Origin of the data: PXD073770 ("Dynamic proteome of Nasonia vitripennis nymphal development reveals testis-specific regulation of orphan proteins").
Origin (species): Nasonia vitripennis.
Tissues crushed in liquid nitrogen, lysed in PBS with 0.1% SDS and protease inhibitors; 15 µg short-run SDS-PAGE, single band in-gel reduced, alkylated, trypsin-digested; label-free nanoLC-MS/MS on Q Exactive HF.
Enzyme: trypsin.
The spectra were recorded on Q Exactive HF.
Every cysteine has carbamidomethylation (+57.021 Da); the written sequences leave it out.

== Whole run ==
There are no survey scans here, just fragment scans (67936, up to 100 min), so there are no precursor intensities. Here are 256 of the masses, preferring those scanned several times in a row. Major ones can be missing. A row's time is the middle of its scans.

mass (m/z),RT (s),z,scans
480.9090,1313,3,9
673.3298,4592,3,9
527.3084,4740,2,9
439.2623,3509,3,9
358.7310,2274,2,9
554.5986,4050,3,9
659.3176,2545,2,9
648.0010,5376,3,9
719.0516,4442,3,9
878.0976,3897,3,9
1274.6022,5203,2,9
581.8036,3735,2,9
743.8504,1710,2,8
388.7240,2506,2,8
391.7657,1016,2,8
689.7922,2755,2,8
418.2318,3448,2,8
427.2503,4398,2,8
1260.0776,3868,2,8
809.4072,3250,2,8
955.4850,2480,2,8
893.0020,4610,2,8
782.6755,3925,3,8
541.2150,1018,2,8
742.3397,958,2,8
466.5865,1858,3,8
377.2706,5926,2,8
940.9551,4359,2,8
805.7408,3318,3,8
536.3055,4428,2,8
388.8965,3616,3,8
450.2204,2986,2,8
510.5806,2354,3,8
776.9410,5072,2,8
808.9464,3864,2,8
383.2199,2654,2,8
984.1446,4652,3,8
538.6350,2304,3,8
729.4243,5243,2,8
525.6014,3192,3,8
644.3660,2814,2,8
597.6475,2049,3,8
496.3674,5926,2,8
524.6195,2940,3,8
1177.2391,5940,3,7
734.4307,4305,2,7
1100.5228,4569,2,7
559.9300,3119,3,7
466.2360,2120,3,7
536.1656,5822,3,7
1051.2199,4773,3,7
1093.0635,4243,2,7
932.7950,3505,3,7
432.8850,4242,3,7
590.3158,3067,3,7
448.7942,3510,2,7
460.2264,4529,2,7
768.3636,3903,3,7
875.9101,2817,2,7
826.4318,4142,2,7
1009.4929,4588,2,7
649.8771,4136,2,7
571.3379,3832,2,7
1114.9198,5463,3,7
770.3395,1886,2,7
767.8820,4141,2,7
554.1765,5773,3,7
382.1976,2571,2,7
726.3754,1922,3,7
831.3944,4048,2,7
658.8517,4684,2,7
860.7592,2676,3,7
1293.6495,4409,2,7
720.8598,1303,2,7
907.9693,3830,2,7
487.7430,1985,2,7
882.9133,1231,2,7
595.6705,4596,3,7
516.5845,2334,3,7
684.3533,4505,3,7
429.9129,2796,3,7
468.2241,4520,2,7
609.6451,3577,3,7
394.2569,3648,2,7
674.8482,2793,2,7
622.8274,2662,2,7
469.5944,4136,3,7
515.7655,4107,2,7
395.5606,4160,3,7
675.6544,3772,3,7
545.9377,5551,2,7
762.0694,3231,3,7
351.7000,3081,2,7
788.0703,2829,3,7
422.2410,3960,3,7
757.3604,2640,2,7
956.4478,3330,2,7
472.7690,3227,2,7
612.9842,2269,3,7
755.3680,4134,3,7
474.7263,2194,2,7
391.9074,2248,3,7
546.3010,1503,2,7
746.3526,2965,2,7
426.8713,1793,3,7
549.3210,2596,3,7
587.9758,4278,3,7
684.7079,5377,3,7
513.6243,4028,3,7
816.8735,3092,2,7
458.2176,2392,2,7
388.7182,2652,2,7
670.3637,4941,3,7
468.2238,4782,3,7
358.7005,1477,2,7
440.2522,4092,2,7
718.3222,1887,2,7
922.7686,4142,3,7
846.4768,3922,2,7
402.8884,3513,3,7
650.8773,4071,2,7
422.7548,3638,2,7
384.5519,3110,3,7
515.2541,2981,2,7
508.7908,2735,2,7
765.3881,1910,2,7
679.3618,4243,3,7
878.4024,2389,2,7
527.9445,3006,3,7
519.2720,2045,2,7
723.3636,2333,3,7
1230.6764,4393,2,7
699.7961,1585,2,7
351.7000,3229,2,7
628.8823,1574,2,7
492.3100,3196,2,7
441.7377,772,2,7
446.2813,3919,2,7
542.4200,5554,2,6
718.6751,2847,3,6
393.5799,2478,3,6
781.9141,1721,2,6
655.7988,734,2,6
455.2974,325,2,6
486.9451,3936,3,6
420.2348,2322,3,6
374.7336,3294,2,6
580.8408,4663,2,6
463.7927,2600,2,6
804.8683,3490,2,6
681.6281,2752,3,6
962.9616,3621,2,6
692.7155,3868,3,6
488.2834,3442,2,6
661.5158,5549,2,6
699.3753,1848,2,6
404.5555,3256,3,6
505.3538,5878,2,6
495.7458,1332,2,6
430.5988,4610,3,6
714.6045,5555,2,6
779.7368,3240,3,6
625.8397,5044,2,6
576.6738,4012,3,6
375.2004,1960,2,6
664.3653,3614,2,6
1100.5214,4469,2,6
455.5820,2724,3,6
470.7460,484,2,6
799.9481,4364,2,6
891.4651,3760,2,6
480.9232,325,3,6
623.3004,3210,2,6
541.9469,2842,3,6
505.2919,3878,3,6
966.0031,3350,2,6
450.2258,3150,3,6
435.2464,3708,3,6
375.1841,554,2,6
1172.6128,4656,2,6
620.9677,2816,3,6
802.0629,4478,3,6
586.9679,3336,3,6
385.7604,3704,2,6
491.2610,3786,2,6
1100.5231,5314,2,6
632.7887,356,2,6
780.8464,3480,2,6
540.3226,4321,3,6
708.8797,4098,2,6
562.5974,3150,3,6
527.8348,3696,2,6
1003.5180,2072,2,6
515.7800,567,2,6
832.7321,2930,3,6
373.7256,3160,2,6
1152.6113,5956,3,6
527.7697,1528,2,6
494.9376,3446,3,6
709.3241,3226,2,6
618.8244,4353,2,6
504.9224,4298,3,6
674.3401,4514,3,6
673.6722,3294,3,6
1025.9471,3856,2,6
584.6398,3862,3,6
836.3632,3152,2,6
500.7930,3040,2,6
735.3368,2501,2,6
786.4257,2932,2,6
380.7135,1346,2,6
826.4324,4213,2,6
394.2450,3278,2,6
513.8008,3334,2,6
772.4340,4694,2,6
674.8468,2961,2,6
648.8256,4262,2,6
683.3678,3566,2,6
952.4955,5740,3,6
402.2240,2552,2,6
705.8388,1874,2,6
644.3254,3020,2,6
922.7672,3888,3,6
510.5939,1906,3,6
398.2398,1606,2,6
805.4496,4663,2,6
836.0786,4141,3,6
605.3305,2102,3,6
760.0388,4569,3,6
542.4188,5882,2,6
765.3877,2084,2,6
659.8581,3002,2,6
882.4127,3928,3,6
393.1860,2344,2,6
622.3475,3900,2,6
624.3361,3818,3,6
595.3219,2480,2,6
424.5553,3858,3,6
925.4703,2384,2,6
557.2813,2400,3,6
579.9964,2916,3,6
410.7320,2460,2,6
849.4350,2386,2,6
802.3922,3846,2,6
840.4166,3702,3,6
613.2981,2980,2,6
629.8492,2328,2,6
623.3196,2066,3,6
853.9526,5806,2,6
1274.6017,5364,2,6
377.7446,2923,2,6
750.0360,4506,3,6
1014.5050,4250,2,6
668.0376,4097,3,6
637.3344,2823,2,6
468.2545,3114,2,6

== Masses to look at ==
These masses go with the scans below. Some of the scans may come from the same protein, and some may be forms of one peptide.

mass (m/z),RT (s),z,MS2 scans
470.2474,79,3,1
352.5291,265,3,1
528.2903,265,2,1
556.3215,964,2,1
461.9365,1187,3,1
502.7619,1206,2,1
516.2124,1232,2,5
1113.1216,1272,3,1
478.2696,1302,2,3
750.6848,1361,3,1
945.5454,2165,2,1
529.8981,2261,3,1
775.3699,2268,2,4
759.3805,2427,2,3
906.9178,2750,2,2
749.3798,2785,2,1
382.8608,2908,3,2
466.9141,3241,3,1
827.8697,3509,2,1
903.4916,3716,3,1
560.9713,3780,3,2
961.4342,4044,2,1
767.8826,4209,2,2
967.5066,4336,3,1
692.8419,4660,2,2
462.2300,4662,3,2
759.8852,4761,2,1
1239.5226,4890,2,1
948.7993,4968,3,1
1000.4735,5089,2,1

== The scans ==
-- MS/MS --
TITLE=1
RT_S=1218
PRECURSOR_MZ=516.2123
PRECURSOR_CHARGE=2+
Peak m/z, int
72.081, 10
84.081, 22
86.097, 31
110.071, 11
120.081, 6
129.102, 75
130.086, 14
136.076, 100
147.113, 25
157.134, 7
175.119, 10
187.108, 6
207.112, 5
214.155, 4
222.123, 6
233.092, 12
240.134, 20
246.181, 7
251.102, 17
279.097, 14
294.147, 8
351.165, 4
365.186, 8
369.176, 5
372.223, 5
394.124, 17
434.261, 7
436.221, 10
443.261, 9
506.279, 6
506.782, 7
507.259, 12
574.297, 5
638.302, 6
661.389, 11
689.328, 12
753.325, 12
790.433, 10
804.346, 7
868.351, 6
Possible sequences: {"YDDMAAAM(+15.99)K": "firm, 99%"}
From: 14-3-3 protein zeta (A0A7M7QM96)
Ions assigned: 136.076: Imm-Y, 129.102: y1-H2O, 147.113: y1, 84.081: Imm-K-NH3, 251.102: a2, 394.124: b3, 279.097: b2, 130.086: y1-NH3, 507.259: y5, 689.328: y7-CH4SO, 753.325: y7, 436.221: y4, 443.261: y5-CH4SO, 294.147: y2, 365.186: y3, 868.351: y8, 638.302: y6, 372.223: y4-CH4SO, 574.297: y6-CH4SO

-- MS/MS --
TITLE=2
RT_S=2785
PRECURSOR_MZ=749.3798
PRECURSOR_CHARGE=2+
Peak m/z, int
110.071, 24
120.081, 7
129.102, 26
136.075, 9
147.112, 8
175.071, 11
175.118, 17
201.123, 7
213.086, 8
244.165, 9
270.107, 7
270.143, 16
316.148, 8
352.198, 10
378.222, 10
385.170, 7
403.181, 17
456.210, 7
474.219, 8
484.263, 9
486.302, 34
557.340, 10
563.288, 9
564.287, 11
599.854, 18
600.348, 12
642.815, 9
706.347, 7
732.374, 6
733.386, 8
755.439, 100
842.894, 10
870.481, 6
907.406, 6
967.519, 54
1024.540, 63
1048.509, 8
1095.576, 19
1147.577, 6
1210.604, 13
Possible sequences: {"SSLDAGPDPTAPITR": "firm, 99%"}
From: Cyclin-dependent kinase 10 (100113820, A0A7M6UV16)
Ions assigned: 755.439: y7, 1024.540: y10, 967.519: y9, 486.302: y4, 1095.576: y11, 175.118: y1, 403.181: b4, 270.143: b3-H2O, 1210.604: y12, 175.071: b2, 557.340: y5, 378.222: y7^2, 484.263: y9^2, 213.086: internal PD, 474.219: b5, 316.148: internal SLD, 270.107: internal GPD, 385.170: b4-H2O, 456.210: b5-H2O, 201.123: internal SL

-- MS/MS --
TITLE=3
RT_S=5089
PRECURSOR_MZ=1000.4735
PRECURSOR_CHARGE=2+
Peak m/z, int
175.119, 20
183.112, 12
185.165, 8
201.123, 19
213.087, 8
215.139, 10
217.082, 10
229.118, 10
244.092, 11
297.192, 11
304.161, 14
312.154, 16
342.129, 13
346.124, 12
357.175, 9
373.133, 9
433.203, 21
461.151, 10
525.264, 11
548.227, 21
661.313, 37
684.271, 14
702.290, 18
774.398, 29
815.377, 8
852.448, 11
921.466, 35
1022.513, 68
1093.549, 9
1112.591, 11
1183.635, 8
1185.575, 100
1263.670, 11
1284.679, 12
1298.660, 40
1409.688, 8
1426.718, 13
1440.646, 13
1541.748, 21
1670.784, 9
Possible sequences: {"ISEEDQLYTFILDEER": "good, 90%"}
From: 97 kDa heat shock protein (A0A7M7H8Q3)
Ions assigned: 1185.575: y9, 1022.513: y8, 1298.660: y10, 661.313: y5, 921.466: y7, 774.398: y6, 433.203: y3, 548.227: y4, 1541.748: y12, 175.119: y1, 201.123: b2, 702.290: b6, 312.154: b3-H2O, 304.161: y2, 1426.718: y11, 183.112: b2-H2O, 346.124: internal SEE, 244.092: internal DQ, 461.151: internal SEED, 217.082: internal SE, 229.118: internal LD, 1670.784: y13, 357.175: internal DQL, 373.133: internal EDQ, 1409.688: y11-NH3, 815.377: b7
Further peaks fit a co-eluting peptide: LSSHPIVQTVSNPDEITAIFDVISYQK (3+, m/z 1001.19): 525.264: y4, 852.448: y7, 1112.591: y9, 1183.635: y10, 1263.670: b12, 1284.679: y11

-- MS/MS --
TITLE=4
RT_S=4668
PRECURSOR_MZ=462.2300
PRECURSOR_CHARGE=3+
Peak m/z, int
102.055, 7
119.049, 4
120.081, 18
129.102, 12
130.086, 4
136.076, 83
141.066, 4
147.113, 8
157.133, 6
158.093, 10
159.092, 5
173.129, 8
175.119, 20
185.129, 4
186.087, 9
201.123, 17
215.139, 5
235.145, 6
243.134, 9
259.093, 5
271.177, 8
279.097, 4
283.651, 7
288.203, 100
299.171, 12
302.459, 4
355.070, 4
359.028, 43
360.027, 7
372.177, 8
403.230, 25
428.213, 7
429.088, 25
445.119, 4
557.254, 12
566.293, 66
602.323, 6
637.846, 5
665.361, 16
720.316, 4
Possible sequences: {"NALEEYVYDLR": "firm, 99%"}
From: 97 kDa heat shock protein (A0A7M7H8Q3)
Ions assigned: 288.203: y2, 136.076: Imm-Y, 566.293: y4, 403.230: y3, 175.119: y1, 665.361: y5, 557.254: b5, 299.171: b3, 158.093: a2, 243.134: internal LE, 186.087: b2, 372.177: internal LEE, 271.177: a3, 102.055: Imm-E, 428.213: b4, 283.651: y4^2, 157.133: internal AL-CO, 215.139: internal LE-CO, 259.093: internal EE, 185.129: internal AL, 720.316: b6, 279.097: internal YD

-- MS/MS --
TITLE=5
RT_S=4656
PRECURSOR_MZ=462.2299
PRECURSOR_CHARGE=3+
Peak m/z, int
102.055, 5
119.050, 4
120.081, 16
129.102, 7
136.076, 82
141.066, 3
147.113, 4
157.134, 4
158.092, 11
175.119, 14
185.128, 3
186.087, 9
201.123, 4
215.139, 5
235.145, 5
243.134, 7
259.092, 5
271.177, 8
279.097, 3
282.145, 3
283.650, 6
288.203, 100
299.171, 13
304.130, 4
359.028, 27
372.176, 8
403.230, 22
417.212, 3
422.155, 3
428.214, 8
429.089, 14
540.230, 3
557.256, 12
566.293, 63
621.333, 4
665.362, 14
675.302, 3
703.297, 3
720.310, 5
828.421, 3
Same precursor as scan 4 and at about the same time. Recurring here: scan 4's b4, b5, y1, y2, y3, y4, y4^2 and y5.
Possible sequences: {"NALEEYVYDLR": "firm, 99%"}
From: 97 kDa heat shock protein (A0A7M7H8Q3)
Ions assigned: 288.203: y2, 136.076: Imm-Y, 566.293: y4, 403.230: y3, 175.119: y1, 665.362: y5, 299.171: b3, 557.256: b5, 158.092: a2, 186.087: b2, 428.214: b4, 372.176: internal LEE, 271.177: a3, 243.134: internal LE, 283.650: y4^2, 102.055: Imm-E, 215.139: internal LE-CO, 259.092: internal EE, 157.134: internal AL-CO, 185.128: internal AL, 828.421: y6, 279.097: internal YD, 540.230: b5-NH3, 703.297: b6-NH3, 282.145: b3-NH3, 422.155: internal EEY

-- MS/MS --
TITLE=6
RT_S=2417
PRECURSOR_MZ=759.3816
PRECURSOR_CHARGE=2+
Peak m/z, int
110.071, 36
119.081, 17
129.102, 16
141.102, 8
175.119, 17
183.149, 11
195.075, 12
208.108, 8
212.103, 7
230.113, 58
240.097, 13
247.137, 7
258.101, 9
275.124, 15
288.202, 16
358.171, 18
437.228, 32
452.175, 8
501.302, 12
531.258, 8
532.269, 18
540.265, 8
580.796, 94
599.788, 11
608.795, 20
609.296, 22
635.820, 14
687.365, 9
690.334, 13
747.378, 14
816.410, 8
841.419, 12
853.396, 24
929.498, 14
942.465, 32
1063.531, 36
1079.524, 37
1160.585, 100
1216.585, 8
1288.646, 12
Possible sequences: {"TQQPPIYCNQIR": "firm, 99%"}
From: 97 kDa heat shock protein (A0A7M7H8Q3)
Ions assigned: 1160.585: y9, 580.796: y9^2, 230.113: b2, 1063.531: y8, 853.396: y6, 532.269: y8^2, 358.171: b3, 175.119: y1, 288.202: y2, 690.334: y5, 1288.646: y10, 212.103: b2-H2O

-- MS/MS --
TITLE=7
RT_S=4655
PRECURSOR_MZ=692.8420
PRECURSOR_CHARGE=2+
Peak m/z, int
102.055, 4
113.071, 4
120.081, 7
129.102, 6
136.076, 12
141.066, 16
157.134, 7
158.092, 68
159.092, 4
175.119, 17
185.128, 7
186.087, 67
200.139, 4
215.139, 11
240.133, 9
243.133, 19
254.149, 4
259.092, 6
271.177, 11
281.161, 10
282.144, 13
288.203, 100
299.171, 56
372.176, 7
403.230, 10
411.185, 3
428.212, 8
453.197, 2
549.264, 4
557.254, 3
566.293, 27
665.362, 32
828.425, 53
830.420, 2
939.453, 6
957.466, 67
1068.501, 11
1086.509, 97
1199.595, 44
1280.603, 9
Same neutral mass as scan 4, in a different charge state and at about the same time. Shared peaks include that scan's b3, b4, b5, y1, y2, y3, y4 and y5.
Possible sequences: {"NALEEYVYDLR": "firm, 99%"}
From: 97 kDa heat shock protein (A0A7M7H8Q3)
Ions assigned: 288.203: y2, 1086.509: y8, 158.092: a2, 186.087: b2, 957.466: y7, 299.171: b3, 828.425: y6, 1199.595: y9, 665.362: y5, 566.293: y4, 243.133: internal LE, 175.119: y1, 282.144: b3-NH3, 136.076: Imm-Y, 215.139: internal LE-CO, 1068.501: y8-H2O, 271.177: a3, 281.161: b3-H2O, 403.230: y3, 428.212: b4, 157.134: internal AL-CO, 185.128: internal AL, 372.176: internal LEE, 259.092: internal EE, 939.453: y7-H2O, 549.264: y4-NH3, 102.055: Imm-E, 557.254: b5, 411.185: b4-NH3

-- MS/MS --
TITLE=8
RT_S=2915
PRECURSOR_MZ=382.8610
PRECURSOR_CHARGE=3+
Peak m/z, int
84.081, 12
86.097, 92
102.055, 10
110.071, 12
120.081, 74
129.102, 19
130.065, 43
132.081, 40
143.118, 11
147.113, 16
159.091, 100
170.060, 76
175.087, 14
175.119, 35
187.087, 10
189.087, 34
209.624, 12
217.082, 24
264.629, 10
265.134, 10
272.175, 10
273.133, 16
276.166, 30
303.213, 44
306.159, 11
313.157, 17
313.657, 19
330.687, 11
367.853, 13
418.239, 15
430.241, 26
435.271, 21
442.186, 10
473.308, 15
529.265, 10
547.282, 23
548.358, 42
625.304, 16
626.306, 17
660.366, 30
Possible sequences: {"WNWLEDKR": "firm, 99%"}
From: 97 kDa heat shock protein (A0A7M7H8Q3)
Ions assigned: 159.091: Imm-W, 86.097: Imm-L/I, 303.213: y2, 175.119: y1, 660.366: y5, 547.282: y4, 273.133: a2, 418.239: y3, 209.624: y3^2, 84.081: Imm-K-NH3, 330.687: y5^2, 102.055: Imm-E

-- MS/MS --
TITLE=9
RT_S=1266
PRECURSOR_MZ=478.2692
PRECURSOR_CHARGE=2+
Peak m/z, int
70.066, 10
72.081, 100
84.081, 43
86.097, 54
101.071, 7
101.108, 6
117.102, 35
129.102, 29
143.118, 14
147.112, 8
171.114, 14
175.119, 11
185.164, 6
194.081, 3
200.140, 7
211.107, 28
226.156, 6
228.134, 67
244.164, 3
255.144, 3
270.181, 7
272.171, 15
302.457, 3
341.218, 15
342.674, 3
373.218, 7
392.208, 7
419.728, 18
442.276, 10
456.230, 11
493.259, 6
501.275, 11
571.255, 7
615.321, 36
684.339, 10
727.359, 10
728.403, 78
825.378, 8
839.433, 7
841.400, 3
Possible sequences: {"VQLNQTPR": "firm, 99%"}
From: 97 kDa heat shock protein (A0A7M7H8Q3)
Ions assigned: 72.081: Imm-V, 728.403: y6, 228.134: b2, 86.097: Imm-L/I, 615.321: y5, 211.107: b2-NH3, 419.728: y7-H2O^2, 341.218: b3, 272.171: y2, 175.119: y1, 501.275: y4, 70.066: Imm-P, 373.218: y3, 839.433: y7-NH3, 101.071: Imm-Q, 200.140: a2, 255.144: y2-NH3

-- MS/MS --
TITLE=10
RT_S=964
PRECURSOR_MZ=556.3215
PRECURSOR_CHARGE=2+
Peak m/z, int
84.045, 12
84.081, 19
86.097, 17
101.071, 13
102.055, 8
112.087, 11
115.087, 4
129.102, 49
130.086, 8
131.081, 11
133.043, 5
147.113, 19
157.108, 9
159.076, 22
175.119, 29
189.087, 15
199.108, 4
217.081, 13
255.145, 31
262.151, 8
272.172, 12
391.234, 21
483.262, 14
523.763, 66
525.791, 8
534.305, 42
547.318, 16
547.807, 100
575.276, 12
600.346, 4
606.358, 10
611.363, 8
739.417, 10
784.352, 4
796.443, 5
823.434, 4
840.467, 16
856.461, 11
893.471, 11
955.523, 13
Possible sequences: {"RVQLNQTPR": "firm, 99%"}
From: 97 kDa heat shock protein (A0A7M7H8Q3)
Ions assigned: 547.807: parent-NH3^2, 255.145: y2-NH3, 175.119: y1, 86.097: Imm-L/I, 840.467: b7, 547.318: parent-H2O^2, 483.262: y4-H2O, 955.523: y8, 101.071: Imm-Q, 84.045: Imm-Q-NH3, 272.172: y2, 856.461: y7, 112.087: Imm-R-NH3, 739.417: b6, 157.108: y1-H2O, 611.363: b5, 199.108: internal TP, 823.434: b7-NH3

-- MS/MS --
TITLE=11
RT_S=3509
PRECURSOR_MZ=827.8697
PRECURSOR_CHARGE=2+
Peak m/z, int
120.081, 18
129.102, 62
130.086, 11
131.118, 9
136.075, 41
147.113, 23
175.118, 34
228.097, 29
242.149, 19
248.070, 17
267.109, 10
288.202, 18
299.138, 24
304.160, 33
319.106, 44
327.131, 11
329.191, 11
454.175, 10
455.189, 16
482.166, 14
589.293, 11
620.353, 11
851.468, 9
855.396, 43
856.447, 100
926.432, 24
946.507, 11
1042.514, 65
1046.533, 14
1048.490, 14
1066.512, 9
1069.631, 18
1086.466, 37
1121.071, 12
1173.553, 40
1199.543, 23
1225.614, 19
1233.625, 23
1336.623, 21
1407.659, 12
Possible sequences: {"SCAYMGEPGILGDER": "good, 90%"}
From: Protein sleepless (100120607, A0A7M7G995)
Ions assigned: 856.447: y8, 1042.514: y10, 319.106: b3, 136.075: Imm-Y, 1173.553: y11, 175.118: y1, 304.160: y2, 1336.623: y12, 248.070: b2, 482.166: b4, 1407.659: y13, 589.293: y5, 454.175: a4
Further peaks fit a co-eluting peptide: YYQLCAPYYEQR (2+, m/z 827.37): 327.131: b2, 455.189: b3, 855.396: y6, 926.432: y7, 1086.466: y8, 1199.543: y9

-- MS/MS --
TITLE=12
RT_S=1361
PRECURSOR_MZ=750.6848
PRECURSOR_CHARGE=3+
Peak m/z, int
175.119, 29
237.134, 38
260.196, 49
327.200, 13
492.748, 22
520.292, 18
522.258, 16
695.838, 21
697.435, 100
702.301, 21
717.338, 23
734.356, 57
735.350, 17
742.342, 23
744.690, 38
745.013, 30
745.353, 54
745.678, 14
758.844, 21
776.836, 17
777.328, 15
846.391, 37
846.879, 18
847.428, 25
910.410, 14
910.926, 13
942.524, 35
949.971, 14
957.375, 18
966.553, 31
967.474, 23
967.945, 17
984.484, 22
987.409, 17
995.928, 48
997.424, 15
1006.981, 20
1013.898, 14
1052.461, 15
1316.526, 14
Possible sequences: {"TSQNKGEDKYDHISEEEIK": "good, 90%"}
From: 97 kDa heat shock protein (A0A7M7H8Q3)
Ions assigned: 734.356: y6, 745.353: b7, 260.196: y2, 995.928: b17^2, 744.690: parent-H2O^3, 846.391: y14^2, 745.013: parent-NH3^3, 847.428: y7, 967.474: y16^2, 717.338: y6-NH3, 492.748: y8^2, 984.484: y8, 695.838: y11^2, 758.844: b13^2, 702.301: b12^2, 987.409: b17-NH3^2, 1052.461: b18^2

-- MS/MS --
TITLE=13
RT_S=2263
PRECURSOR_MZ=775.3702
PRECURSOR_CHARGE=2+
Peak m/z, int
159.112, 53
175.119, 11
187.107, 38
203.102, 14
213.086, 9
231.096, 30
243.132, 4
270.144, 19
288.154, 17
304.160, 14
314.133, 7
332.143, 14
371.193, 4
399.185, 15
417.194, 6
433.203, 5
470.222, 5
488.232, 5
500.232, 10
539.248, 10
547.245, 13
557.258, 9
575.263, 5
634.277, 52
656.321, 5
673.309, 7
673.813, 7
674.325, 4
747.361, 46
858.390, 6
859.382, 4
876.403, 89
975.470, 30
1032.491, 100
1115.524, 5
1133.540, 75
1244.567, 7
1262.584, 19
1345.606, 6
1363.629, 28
Possible sequences: {"SVTETGVELSNEER": "firm, 99%"}
From: 14-3-3 protein zeta (A0A7M7QM96)
Ions assigned: 1032.491: y9, 876.403: y7, 1133.540: y10, 159.112: a2, 634.277: y5, 747.361: y6, 187.107: b2, 975.470: y8, 231.096: internal TE, 1363.629: y12, 1262.584: y11, 270.144: b3-H2O, 288.154: b3, 399.185: b4-H2O, 203.102: internal TE-CO, 304.160: y2, 332.143: internal TET, 547.245: y4, 175.119: y1, 500.232: b5-H2O, 557.258: b6-H2O, 213.086: internal TE-H2O, 673.813: y12-H2O^2 13C, 673.309: y12-H2O^2, 1244.567: y11-H2O, 314.133: internal TET-H2O, 858.390: y7-H2O, 1345.606: y12-H2O, 417.194: b4, 656.321: b7-H2O, 433.203: y3, 575.263: b6, 1115.524: y10-H2O, 859.382: y7-NH3, 243.132: internal EL

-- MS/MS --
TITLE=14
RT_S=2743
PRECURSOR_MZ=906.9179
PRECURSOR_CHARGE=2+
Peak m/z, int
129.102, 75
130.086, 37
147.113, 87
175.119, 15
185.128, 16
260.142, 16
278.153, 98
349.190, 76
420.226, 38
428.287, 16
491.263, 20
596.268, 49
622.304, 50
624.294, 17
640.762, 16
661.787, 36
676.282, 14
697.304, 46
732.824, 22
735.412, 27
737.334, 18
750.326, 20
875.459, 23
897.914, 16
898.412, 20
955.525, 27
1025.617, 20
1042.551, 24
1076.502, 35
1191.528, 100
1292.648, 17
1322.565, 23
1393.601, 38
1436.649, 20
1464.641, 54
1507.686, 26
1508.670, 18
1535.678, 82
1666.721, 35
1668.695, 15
Possible sequences: {"LAEQAERYDDMAAAMK": "firm, 99%"}
From: 14-3-3 protein zeta (A0A7M7QM96)
Ions assigned: 1191.528: b10, 278.153: y2, 147.113: y1, 1535.678: b14, 349.190: y3, 129.102: y1-H2O, 1464.641: b13, 622.304: y6, 596.268: b10^2, 697.304: b12^2, 1393.601: b12, 420.226: y4, 130.086: y1-NH3, 661.787: b11^2, 1666.721: b15, 1076.502: b9, 1507.686: a14, 1322.565: b11, 732.824: b13^2, 491.263: y5, 750.326: y13^2, 898.412: parent-H2O^2 13C, 1436.649: a13, 737.334: y7, 624.294: b6-H2O, 260.142: y2-H2O, 897.914: parent-H2O^2, 185.128: b2

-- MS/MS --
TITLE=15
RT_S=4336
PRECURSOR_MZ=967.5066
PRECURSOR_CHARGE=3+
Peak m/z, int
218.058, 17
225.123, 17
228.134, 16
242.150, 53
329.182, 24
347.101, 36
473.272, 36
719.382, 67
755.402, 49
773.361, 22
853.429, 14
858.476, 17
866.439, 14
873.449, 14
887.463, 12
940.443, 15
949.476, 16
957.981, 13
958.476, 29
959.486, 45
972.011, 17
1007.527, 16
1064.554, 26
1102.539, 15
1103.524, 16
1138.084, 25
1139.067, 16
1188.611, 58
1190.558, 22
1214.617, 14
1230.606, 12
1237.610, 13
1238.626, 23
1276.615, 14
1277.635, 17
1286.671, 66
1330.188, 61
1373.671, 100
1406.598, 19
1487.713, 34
Possible sequences: {"LQSPVTFNAYVRPACLSIQPNAPAGTK": "good, 90%"}
From: Peptidase S1 domain-containing protein (A0A7M7QIA4)
Ions assigned: 1286.671: y24^2, 1330.188: y25^2, 1188.611: y22^2, 242.150: b2, 755.402: y8, 473.272: y5, 1064.554: y20^2, 1138.084: y21^2, 329.182: b3, 972.011: y18^2, 225.123: b2-NH3, 228.134: y5-H2O^2, 1007.527: y19^2, 1214.617: b22^2, 866.439: y9-NH3, 887.463: b8

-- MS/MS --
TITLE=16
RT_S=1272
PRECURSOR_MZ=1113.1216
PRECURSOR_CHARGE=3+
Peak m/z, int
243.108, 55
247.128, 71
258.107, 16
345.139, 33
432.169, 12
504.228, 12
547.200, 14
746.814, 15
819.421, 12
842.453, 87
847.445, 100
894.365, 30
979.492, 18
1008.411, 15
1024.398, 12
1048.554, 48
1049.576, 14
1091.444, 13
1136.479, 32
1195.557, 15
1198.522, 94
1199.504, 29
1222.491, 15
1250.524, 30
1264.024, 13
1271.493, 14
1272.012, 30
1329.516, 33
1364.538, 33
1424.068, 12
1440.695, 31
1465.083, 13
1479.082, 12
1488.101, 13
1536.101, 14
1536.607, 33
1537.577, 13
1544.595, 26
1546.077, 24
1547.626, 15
Possible sequences: {"NQNSQQGHNQNNQSDNEDKM(+15.99)DVDSSAADVE as its M+3 isotope": "fair, 70%", "NQNSQQGHNQNNQSDN(+0.98)EDKM(+15.99)DVDSSAADVE as its M+2 isotope": "speculative, 20%"}
Deamidation and a 13C precursor both add about 1 Da.
From: 97 kDa heat shock protein (A0A7M7H8Q3)
Ions assigned, assuming the first: 247.128: y2, 243.108: b2, 1536.607: b28-NH3^2 13C, 345.139: internal SAAD, 1136.479: b10, 1250.524: b11, 894.365: b8, 1544.595: b28^2, 258.107: internal AAD, 746.814: b13^2, 1008.411: b9, 1536.101: b28-NH3^2, 1271.493: b22^2, 504.228: y5

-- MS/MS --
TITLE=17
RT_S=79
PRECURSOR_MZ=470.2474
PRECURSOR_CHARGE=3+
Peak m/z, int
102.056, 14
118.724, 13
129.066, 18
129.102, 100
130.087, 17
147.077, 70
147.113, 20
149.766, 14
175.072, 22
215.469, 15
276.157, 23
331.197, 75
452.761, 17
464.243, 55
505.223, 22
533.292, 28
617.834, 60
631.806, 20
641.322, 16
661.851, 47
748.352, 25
Possible sequences: not identified

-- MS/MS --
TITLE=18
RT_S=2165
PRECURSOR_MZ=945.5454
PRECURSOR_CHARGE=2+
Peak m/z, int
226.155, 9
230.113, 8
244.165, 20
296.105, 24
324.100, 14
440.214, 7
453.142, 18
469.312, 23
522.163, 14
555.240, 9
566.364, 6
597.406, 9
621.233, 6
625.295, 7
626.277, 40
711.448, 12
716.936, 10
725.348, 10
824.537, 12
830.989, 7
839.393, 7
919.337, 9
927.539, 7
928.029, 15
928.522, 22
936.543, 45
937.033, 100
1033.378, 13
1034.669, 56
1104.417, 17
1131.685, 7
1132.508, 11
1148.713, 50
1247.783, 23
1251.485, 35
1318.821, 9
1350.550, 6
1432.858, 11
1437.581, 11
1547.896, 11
Possible sequences: {"QTLDNAVNPILNKPKPK": "firm, 99%"}
From: 97 kDa heat shock protein (A0A7M7H8Q3)
Ions assigned: 937.033: parent-NH3^2, 1034.669: y9, 1148.713: y10, 936.543: parent-H2O^2, 626.277: b6-NH3, 1247.783: y11, 469.312: y4, 244.165: y2, 824.537: y7, 711.448: y6, 1432.858: y13, 1547.896: y14, 725.348: b7-NH3, 716.936: y13^2, 555.240: b5-NH3, 1318.821: y12, 226.155: y2-H2O, 597.406: y5, 230.113: b2, 830.989: y15^2, 625.295: b6-H2O, 440.214: b4-H2O, 1131.685: y10-NH3, 839.393: b8-NH3, 566.364: internal PILNK
Further peaks fit a co-eluting peptide: CYESVFANGCEECHK (2+, m/z 945.36): 324.100: b2, 453.142: b3, 919.337: y7, 1033.378: y8, 1104.417: y9, 1251.485: y10, 1350.550: y11, 1437.581: y12

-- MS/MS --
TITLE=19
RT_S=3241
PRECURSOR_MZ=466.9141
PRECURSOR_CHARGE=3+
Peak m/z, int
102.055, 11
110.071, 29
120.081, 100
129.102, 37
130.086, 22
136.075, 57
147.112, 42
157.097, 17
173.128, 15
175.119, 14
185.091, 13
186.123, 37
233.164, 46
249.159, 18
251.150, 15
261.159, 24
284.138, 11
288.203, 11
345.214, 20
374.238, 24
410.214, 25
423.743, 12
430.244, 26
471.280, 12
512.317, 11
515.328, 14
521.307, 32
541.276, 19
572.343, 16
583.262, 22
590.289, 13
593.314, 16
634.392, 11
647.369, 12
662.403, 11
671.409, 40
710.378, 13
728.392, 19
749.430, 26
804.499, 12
Possible sequences: {"NVDEHGLIFGAVK": "good, 90%"}
From: Enoyl reductase (ER) domain-containing protein (100115336, A0A7M7G2E4)
Ions assigned: 120.081: Imm-F, 147.112: y1, 129.102: y1-H2O, 186.123: a2, 521.307: y5, 110.071: Imm-H, 261.159: y5^2, 374.238: y4, 130.086: y1-NH3, 593.314: y11^2, 471.280: y9^2, 804.499: y8, 634.392: y6, 102.055: Imm-E

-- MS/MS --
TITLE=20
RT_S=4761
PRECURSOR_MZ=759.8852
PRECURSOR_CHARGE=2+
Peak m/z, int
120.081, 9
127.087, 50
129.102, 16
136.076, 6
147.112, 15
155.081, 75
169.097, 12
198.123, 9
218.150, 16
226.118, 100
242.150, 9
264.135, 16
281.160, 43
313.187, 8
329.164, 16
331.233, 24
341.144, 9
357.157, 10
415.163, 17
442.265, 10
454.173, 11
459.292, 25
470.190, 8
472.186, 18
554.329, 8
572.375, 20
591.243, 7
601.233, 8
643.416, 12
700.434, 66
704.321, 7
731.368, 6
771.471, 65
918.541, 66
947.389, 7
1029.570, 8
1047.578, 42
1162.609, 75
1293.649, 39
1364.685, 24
Possible sequences: {"GPAMDEFAGALQLAK": "firm, 99%"}
From: 97 kDa heat shock protein (A0A7M7H8Q3)
Ions assigned: 226.118: b3, 1162.609: y11, 155.081: b2, 700.434: y7, 918.541: y9, 771.471: y8, 127.087: a2, 1047.578: y10, 1293.649: y12, 459.292: y4, 1364.685: y13, 331.233: y3, 572.375: y5, 472.186: b5, 415.163: internal PAMD, 218.150: y2, 129.102: y1-H2O, 329.164: a4, 147.112: y1, 643.416: y6, 169.097: internal PA, 454.173: b5-H2O, 357.157: b4, 442.265: y4-NH3, 242.150: internal LQ, 120.081: Imm-F, 198.123: a3, 601.233: b6, 313.187: internal ALQ, 1029.570: y10-H2O, 947.389: b10, 731.368: y14^2

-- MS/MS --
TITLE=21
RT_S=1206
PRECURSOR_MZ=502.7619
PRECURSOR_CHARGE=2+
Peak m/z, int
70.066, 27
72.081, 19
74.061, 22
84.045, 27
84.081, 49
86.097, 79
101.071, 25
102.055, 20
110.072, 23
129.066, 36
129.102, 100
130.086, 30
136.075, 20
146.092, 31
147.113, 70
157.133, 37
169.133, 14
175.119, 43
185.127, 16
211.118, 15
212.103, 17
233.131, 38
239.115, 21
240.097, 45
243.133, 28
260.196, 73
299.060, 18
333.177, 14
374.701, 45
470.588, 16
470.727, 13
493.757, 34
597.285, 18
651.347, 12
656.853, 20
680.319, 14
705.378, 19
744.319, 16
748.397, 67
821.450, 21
Possible sequences: {"QQPYNNLK": "firm, 99%"}
From: Cyclin-dependent kinase 10 (100113820, A0A7M6UV16)
Ions assigned: 129.102: y1-H2O, 86.097: Imm-L/I, 260.196: y2, 147.113: y1, 748.397: y6, 84.081: Imm-K-NH3, 374.701: y6^2, 240.097: b2-NH3, 493.757: parent-H2O^2, 130.086: y1-NH3, 84.045: Imm-Q-NH3, 70.066: Imm-P, 101.071: a1, 239.115: b2-H2O, 136.075: Imm-Y, 651.347: y5

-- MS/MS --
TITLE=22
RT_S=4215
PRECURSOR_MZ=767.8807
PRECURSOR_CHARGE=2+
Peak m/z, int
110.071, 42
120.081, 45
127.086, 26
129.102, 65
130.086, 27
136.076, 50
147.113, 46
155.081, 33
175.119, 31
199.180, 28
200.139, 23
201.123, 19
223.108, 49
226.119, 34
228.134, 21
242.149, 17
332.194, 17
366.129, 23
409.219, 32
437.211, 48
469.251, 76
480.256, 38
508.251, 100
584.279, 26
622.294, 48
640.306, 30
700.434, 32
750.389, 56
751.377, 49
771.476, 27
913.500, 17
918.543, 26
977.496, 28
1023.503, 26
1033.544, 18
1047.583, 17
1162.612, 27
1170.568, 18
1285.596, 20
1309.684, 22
Against scan 20, this peptide measures about 15.99 Da heavier. Recurring here: scan 20's b2, b3, y1, y7, y8, y9, y10 and y11.
Possible sequences: {"GPAM(+15.99)DEFAGALQLAK": "firm, 99%"}
From: 97 kDa heat shock protein (A0A7M7H8Q3)
Ions assigned: 129.102: y1-H2O, 147.113: y1, 120.081: Imm-F, 226.119: b3, 155.081: b2, 700.434: y7, 771.476: y8, 130.086: y1-NH3, 1162.612: y11, 918.543: y9, 127.086: a2, 200.139: y2-H2O, 201.123: y2-NH3, 242.149: internal GAL, 1047.583: y10

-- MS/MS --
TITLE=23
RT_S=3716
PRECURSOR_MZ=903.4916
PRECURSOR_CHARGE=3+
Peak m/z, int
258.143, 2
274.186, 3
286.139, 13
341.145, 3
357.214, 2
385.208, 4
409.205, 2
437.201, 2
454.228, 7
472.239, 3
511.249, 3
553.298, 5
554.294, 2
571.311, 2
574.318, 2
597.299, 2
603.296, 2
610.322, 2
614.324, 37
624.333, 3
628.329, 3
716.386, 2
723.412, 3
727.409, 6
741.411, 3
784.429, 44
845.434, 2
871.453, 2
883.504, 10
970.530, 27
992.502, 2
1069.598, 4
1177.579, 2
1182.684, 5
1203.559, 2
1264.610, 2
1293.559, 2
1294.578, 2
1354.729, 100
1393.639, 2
Possible sequences: unidentified

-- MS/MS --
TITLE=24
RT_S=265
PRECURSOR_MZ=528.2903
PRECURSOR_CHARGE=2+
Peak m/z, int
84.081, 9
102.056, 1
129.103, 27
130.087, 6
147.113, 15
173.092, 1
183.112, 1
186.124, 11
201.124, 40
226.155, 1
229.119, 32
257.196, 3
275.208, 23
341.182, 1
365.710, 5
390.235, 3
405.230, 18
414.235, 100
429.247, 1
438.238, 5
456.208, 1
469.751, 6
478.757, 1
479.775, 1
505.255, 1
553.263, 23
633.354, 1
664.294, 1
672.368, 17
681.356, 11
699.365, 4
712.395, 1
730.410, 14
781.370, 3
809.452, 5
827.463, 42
Possible sequences: {"VEPPKDDKK": "firm, 99%"}
From: 97 kDa heat shock protein (A0A7M7H8Q3)
Ions assigned: 414.235: y7^2, 827.463: y7, 201.124: a2, 229.119: b2, 129.103: y1-H2O, 553.263: internal PPKDD, 275.208: y2, 405.230: y7-H2O^2, 147.113: y1, 730.410: y6, 681.356: internal PPKDDK, 84.081: Imm-K-NH3, 469.751: y8-H2O^2, 130.087: y1-NH3, 438.238: internal PPKD, 365.710: y6^2, 809.452: y7-H2O, 390.235: y3, 781.370: b7, 257.196: y2-H2O, 102.056: Imm-E, 478.757: y8^2, 341.182: internal PKD, 712.395: y6-H2O, 226.155: internal PK, 633.354: y5, 456.208: internal PKDD

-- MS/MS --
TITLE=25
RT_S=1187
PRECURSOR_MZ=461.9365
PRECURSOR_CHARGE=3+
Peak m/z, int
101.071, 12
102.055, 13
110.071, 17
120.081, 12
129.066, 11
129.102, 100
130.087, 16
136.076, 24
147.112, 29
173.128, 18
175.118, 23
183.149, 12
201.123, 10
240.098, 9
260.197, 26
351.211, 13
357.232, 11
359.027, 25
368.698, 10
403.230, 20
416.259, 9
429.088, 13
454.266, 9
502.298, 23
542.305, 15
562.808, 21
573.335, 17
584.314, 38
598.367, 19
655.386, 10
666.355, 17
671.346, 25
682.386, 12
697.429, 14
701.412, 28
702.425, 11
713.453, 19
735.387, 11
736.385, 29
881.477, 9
Possible sequences: {"LRSQGEPIKDLK": "good, 90%"}
From: 97 kDa heat shock protein (A0A7M7H8Q3)
Ions assigned: 129.102: y1-H2O, 147.112: y1, 260.197: y2, 671.346: b6, 562.808: b10^2, 713.453: y6, 130.087: y1-NH3, 542.305: b5, 102.055: Imm-E, 101.071: Imm-Q, 357.232: y6^2, 454.266: internal PIKD, 881.477: b8

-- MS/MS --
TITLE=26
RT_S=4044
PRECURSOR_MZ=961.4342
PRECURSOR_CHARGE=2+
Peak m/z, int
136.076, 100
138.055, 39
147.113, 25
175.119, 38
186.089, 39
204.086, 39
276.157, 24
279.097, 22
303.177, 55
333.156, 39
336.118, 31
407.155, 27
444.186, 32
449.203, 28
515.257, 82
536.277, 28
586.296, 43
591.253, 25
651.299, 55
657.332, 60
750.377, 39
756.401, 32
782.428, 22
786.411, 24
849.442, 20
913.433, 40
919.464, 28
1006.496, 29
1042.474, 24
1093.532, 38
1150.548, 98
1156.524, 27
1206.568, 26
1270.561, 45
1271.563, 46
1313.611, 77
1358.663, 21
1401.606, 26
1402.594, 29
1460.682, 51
Possible sequences: {"EFGQFYGSSYVAAPDGAR": "good, 90%"}
From: Beta-ureidopropionase (A0A7M7QPC0)
Ions assigned: 136.076: Imm-Y, 1150.548: y12, 515.257: y5, 1313.611: y13, 657.332: y7, 303.177: y3, 1460.682: y14, 586.296: y6, 333.156: internal FGQ, 186.089: internal GQ, 1093.532: y11, 175.119: y1, 756.401: y8, 444.186: b4-H2O, 1006.496: y10, 919.464: y9, 591.253: b5-H2O

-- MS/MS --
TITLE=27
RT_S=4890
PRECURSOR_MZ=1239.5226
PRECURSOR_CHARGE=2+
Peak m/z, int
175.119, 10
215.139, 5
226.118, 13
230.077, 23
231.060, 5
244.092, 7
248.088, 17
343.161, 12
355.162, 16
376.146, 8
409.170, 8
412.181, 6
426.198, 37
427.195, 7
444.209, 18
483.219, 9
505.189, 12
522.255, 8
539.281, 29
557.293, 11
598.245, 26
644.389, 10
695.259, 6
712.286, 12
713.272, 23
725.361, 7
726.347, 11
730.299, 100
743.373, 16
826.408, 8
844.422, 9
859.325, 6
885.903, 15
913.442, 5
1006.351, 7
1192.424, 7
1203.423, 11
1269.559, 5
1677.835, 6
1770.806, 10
Possible sequences: {"DNLTLWTSDTQGDGDEPQEGADN": "good, 90%"}
From: 14-3-3 protein zeta (A0A7M7QM96)
Ions assigned: 730.299: y7, 426.198: b4-H2O, 539.281: b5-H2O, 598.245: internal PQEGAD, 230.077: b2, 713.272: y7-NH3, 444.209: b4, 248.088: y2, 743.373: b6, 355.162: internal EPQ, 226.118: internal PQ, 343.161: b3, 505.189: y5, 712.286: y7-H2O, 557.293: b5, 726.347: b6-NH3, 844.422: b7, 483.219: internal PQEGA, 826.408: b7-H2O, 376.146: y4, 244.092: internal GAD, 725.361: b6-H2O, 412.181: internal PQEG, 215.139: internal LT, 913.442: b8-H2O, 231.060: y2-NH3

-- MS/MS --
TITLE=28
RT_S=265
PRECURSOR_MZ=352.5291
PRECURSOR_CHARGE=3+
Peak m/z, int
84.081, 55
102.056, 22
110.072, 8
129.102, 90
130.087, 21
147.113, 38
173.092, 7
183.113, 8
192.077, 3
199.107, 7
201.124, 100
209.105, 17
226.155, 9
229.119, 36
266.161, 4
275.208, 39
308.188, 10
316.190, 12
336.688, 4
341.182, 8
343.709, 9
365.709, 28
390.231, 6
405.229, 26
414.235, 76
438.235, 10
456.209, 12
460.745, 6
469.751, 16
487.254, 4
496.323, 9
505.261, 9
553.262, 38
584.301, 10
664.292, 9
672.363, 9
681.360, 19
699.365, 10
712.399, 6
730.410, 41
The same neutral mass as scan 24, at another charge and at about the same time. Shared peaks include that scan's b2, y1, y2, y3, y6, y6^2 and y7^2.
Possible sequences: {"VEPPKDDKK": "firm, 99%"}
From: 97 kDa heat shock protein (A0A7M7H8Q3)
Ions assigned: 201.124: a2, 129.102: y1-H2O, 414.235: y7^2, 84.081: Imm-K-NH3, 730.410: y6, 275.208: y2, 147.113: y1, 553.262: internal PPKDD, 229.119: b2, 365.709: y6^2, 405.229: y7-H2O^2, 102.056: Imm-E, 130.087: y1-NH3, 681.360: internal PPKDDK, 469.751: y8-H2O^2, 456.209: internal PKDD, 584.301: internal PKDDK, 438.235: internal PPKD, 505.261: y4, 226.155: internal PK, 341.182: internal PKD, 712.399: y6-H2O, 390.231: y3, 487.254: y4-H2O

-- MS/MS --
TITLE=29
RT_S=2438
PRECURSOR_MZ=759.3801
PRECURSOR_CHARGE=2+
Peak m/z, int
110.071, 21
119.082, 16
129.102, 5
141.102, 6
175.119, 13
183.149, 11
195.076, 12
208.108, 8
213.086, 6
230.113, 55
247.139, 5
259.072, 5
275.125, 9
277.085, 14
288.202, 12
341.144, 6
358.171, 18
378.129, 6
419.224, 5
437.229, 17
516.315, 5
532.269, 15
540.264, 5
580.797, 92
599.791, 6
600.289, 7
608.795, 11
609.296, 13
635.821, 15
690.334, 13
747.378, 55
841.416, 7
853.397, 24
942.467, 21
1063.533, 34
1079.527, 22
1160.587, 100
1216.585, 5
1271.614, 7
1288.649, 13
Same precursor as scan 6 and at about the same time. The peaks in common include that scan's y2, y5, y6, y8, y8^2, y9, y9^2 and y10.
Possible sequences: {"TQQPPIYCNQIR": "firm, 99%"}
From: 97 kDa heat shock protein (A0A7M7H8Q3)
Ions assigned: 1160.587: y9, 580.797: y9^2, 230.113: b2, 1063.533: y8, 853.397: y6, 358.171: b3, 532.269: y8^2, 175.119: y1, 690.334: y5, 1288.649: y10, 288.202: y2, 1271.614: y10-NH3, 341.144: b3-NH3, 213.086: b2-NH3

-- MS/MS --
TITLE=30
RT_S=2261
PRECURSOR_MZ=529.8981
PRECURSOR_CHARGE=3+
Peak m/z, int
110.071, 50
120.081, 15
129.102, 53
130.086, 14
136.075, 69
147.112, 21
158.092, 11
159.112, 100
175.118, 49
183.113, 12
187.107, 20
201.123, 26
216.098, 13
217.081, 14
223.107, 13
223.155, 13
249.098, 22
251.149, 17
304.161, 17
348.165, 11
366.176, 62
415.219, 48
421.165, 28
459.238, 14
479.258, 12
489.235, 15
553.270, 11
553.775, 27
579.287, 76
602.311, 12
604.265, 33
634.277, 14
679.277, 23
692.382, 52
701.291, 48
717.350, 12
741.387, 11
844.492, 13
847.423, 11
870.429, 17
Possible sequences: {"SVTETGVELSNEER with a calcium ion in place of two protons (+37.947 Da) (unlocalised)": "tentative, 40%"}
From: 14-3-3 protein zeta (A0A7M7QM96), if the peptide is right
Ions assigned: 159.112: a2, 175.118: y1, 701.291: y12^2, 187.107: b2, 304.161: y2, 634.277: y5, 158.092: y1-NH3

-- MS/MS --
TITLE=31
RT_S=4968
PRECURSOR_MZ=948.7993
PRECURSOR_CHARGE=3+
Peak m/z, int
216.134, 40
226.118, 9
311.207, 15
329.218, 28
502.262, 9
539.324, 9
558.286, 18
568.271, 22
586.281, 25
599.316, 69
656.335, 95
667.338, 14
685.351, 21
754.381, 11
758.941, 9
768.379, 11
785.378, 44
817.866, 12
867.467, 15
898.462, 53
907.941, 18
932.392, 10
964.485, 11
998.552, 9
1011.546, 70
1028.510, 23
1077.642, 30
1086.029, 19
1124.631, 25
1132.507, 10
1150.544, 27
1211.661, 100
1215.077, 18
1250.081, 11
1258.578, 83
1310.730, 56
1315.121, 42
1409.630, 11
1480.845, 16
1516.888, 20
Possible sequences: {"SKISEEDQLYTFILDEEREALCR": "good, 90%"}
From: 97 kDa heat shock protein (A0A7M7H8Q3)
Ions assigned: 1258.578: y20^2, 1315.121: y21^2, 216.134: b2, 329.218: b3, 1150.544: y18^2, 1028.510: y16^2, 1086.029: y17^2, 1215.077: y19^2, 907.941: y14^2, 311.207: b3-H2O, 964.485: y15^2, 1250.081: y20-NH3^2
Further peaks fit a co-eluting peptide: AAEGSGLVSILLEGPPNSGK (2+, m/z 948.51): 502.262: y5, 586.281: b7, 599.316: y6, 656.335: y7, 685.351: b8, 785.378: y8, 898.462: y9, 998.552: b11, 1011.546: y10, 1124.631: y11, 1211.661: y12, 1310.730: y13

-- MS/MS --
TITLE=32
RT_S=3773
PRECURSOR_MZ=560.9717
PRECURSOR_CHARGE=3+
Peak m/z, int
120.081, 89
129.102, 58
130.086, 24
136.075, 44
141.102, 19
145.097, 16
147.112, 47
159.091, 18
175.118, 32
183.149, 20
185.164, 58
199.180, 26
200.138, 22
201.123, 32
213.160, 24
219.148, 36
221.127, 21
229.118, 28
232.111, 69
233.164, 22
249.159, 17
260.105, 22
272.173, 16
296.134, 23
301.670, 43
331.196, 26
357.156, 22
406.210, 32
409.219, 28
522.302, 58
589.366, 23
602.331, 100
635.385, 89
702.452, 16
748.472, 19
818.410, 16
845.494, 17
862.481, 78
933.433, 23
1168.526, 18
Possible sequences: {"TGHLLLIDDTPVCVK": "firm, 99%"}
From: Uncharacterized protein (100113497, A0A7M7G1C4)
Ions assigned: 602.331: y5, 635.385: b6, 129.102: y1-H2O, 522.302: b5, 147.112: y1, 301.670: y5^2, 406.210: y3, 409.219: b4, 130.086: y1-NH3, 296.134: b3, 933.433: y8, 357.156: internal PVC, 748.472: b7, 818.410: y7

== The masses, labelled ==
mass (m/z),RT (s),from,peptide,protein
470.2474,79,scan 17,unlabelled,-
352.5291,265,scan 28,VEPPKDDKK,97 kDa heat shock protein (A0A7M7H8Q3)
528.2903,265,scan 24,VEPPKDDKK,97 kDa heat shock protein (A0A7M7H8Q3)
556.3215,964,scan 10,RVQLNQTPR,97 kDa heat shock protein (A0A7M7H8Q3)
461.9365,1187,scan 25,LRSQGEPIKDLK,97 kDa heat shock protein (A0A7M7H8Q3)
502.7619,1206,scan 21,QQPYNNLK,Cyclin-dependent kinase 10 (A0A7M6UV16)
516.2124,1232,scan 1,YDDMAAAM(+15.99)K,14-3-3 protein zeta (A0A7M7QM96)
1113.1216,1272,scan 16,NQNSQQGHNQNNQSDNEDKM(+15.99)DVDSSAADVE as its M+3 isotope (uncertain),97 kDa heat shock protein (A0A7M7H8Q3)
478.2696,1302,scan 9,VQLNQTPR,97 kDa heat shock protein (A0A7M7H8Q3)
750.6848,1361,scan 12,TSQNKGEDKYDHISEEEIK,97 kDa heat shock protein (A0A7M7H8Q3)
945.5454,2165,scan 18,QTLDNAVNPILNKPKPK,97 kDa heat shock protein (A0A7M7H8Q3)
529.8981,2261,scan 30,"SVTETGVELSNEER and a calcium ion in place of two protons (+37.947 Da), position not fixed by the fragments (only a guess)","14-3-3 protein zeta (A0A7M7QM96), if the peptide is right"
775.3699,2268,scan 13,SVTETGVELSNEER,14-3-3 protein zeta (A0A7M7QM96)
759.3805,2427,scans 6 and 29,TQQPPIYCNQIR,97 kDa heat shock protein (A0A7M7H8Q3)
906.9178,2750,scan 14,LAEQAERYDDMAAAMK,14-3-3 protein zeta (A0A7M7QM96)
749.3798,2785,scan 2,SSLDAGPDPTAPITR,Cyclin-dependent kinase 10 (A0A7M6UV16)
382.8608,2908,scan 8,WNWLEDKR,97 kDa heat shock protein (A0A7M7H8Q3)
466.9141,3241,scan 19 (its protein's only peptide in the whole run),NVDEHGLIFGAVK,Enoyl reductase (ER) domain-containing protein (A0A7M7G2E4) (rests on one peptide)
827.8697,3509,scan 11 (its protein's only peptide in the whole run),SCAYMGEPGILGDER,Protein sleepless (A0A7M7G995) (rests on one peptide)
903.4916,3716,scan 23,unlabelled,-
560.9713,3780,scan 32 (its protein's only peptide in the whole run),TGHLLLIDDTPVCVK,Uncharacterized protein (A0A7M7G1C4) (rests on one peptide)
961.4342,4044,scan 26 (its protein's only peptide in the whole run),EFGQFYGSSYVAAPDGAR,Beta-ureidopropionase (A0A7M7QPC0) (rests on one peptide)
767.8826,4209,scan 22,GPAM(+15.99)DEFAGALQLAK,97 kDa heat shock protein (A0A7M7H8Q3)
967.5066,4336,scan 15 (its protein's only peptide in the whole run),LQSPVTFNAYVRPACLSIQPNAPAGTK,Peptidase S1 domain-containing protein (A0A7M7QIA4) (rests on one peptide)
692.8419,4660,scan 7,NALEEYVYDLR,97 kDa heat shock protein (A0A7M7H8Q3)
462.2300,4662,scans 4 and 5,NALEEYVYDLR,97 kDa heat shock protein (A0A7M7H8Q3)
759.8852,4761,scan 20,GPAMDEFAGALQLAK,97 kDa heat shock protein (A0A7M7H8Q3)
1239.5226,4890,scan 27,DNLTLWTSDTQGDGDEPQEGADN,14-3-3 protein zeta (A0A7M7QM96)
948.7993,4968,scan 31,SKISEEDQLYTFILDEEREALCR,97 kDa heat shock protein (A0A7M7H8Q3)
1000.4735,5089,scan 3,ISEEDQLYTFILDEER,97 kDa heat shock protein (A0A7M7H8Q3)

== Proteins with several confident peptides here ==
- Scans 1, 13, 14 and 27: 4 peptides of 14-3-3 protein zeta (A0A7M7QM96). These scans cover residues 14-43 and 225-247 of its 247 residues. Scan 30 may belong here too.
- Scans 2 and 21: 2 peptides of Cyclin-dependent kinase 10 (100113820, A0A7M6UV16). These scans cover residues 21-35 and 305-312 of its 408 residues.
- Scans 3, 4, 5, 6, 7, 8, 9, 10, 12, 16, 18, 20, 22, 24, 25, 28, 29 and 31: 13 peptides of 97 kDa heat shock protein (A0A7M7H8Q3). These scans cover residues 637-670, 698-709, 716-730, 738-756, 766-793, 797-822 and 830-859 of its 859 residues.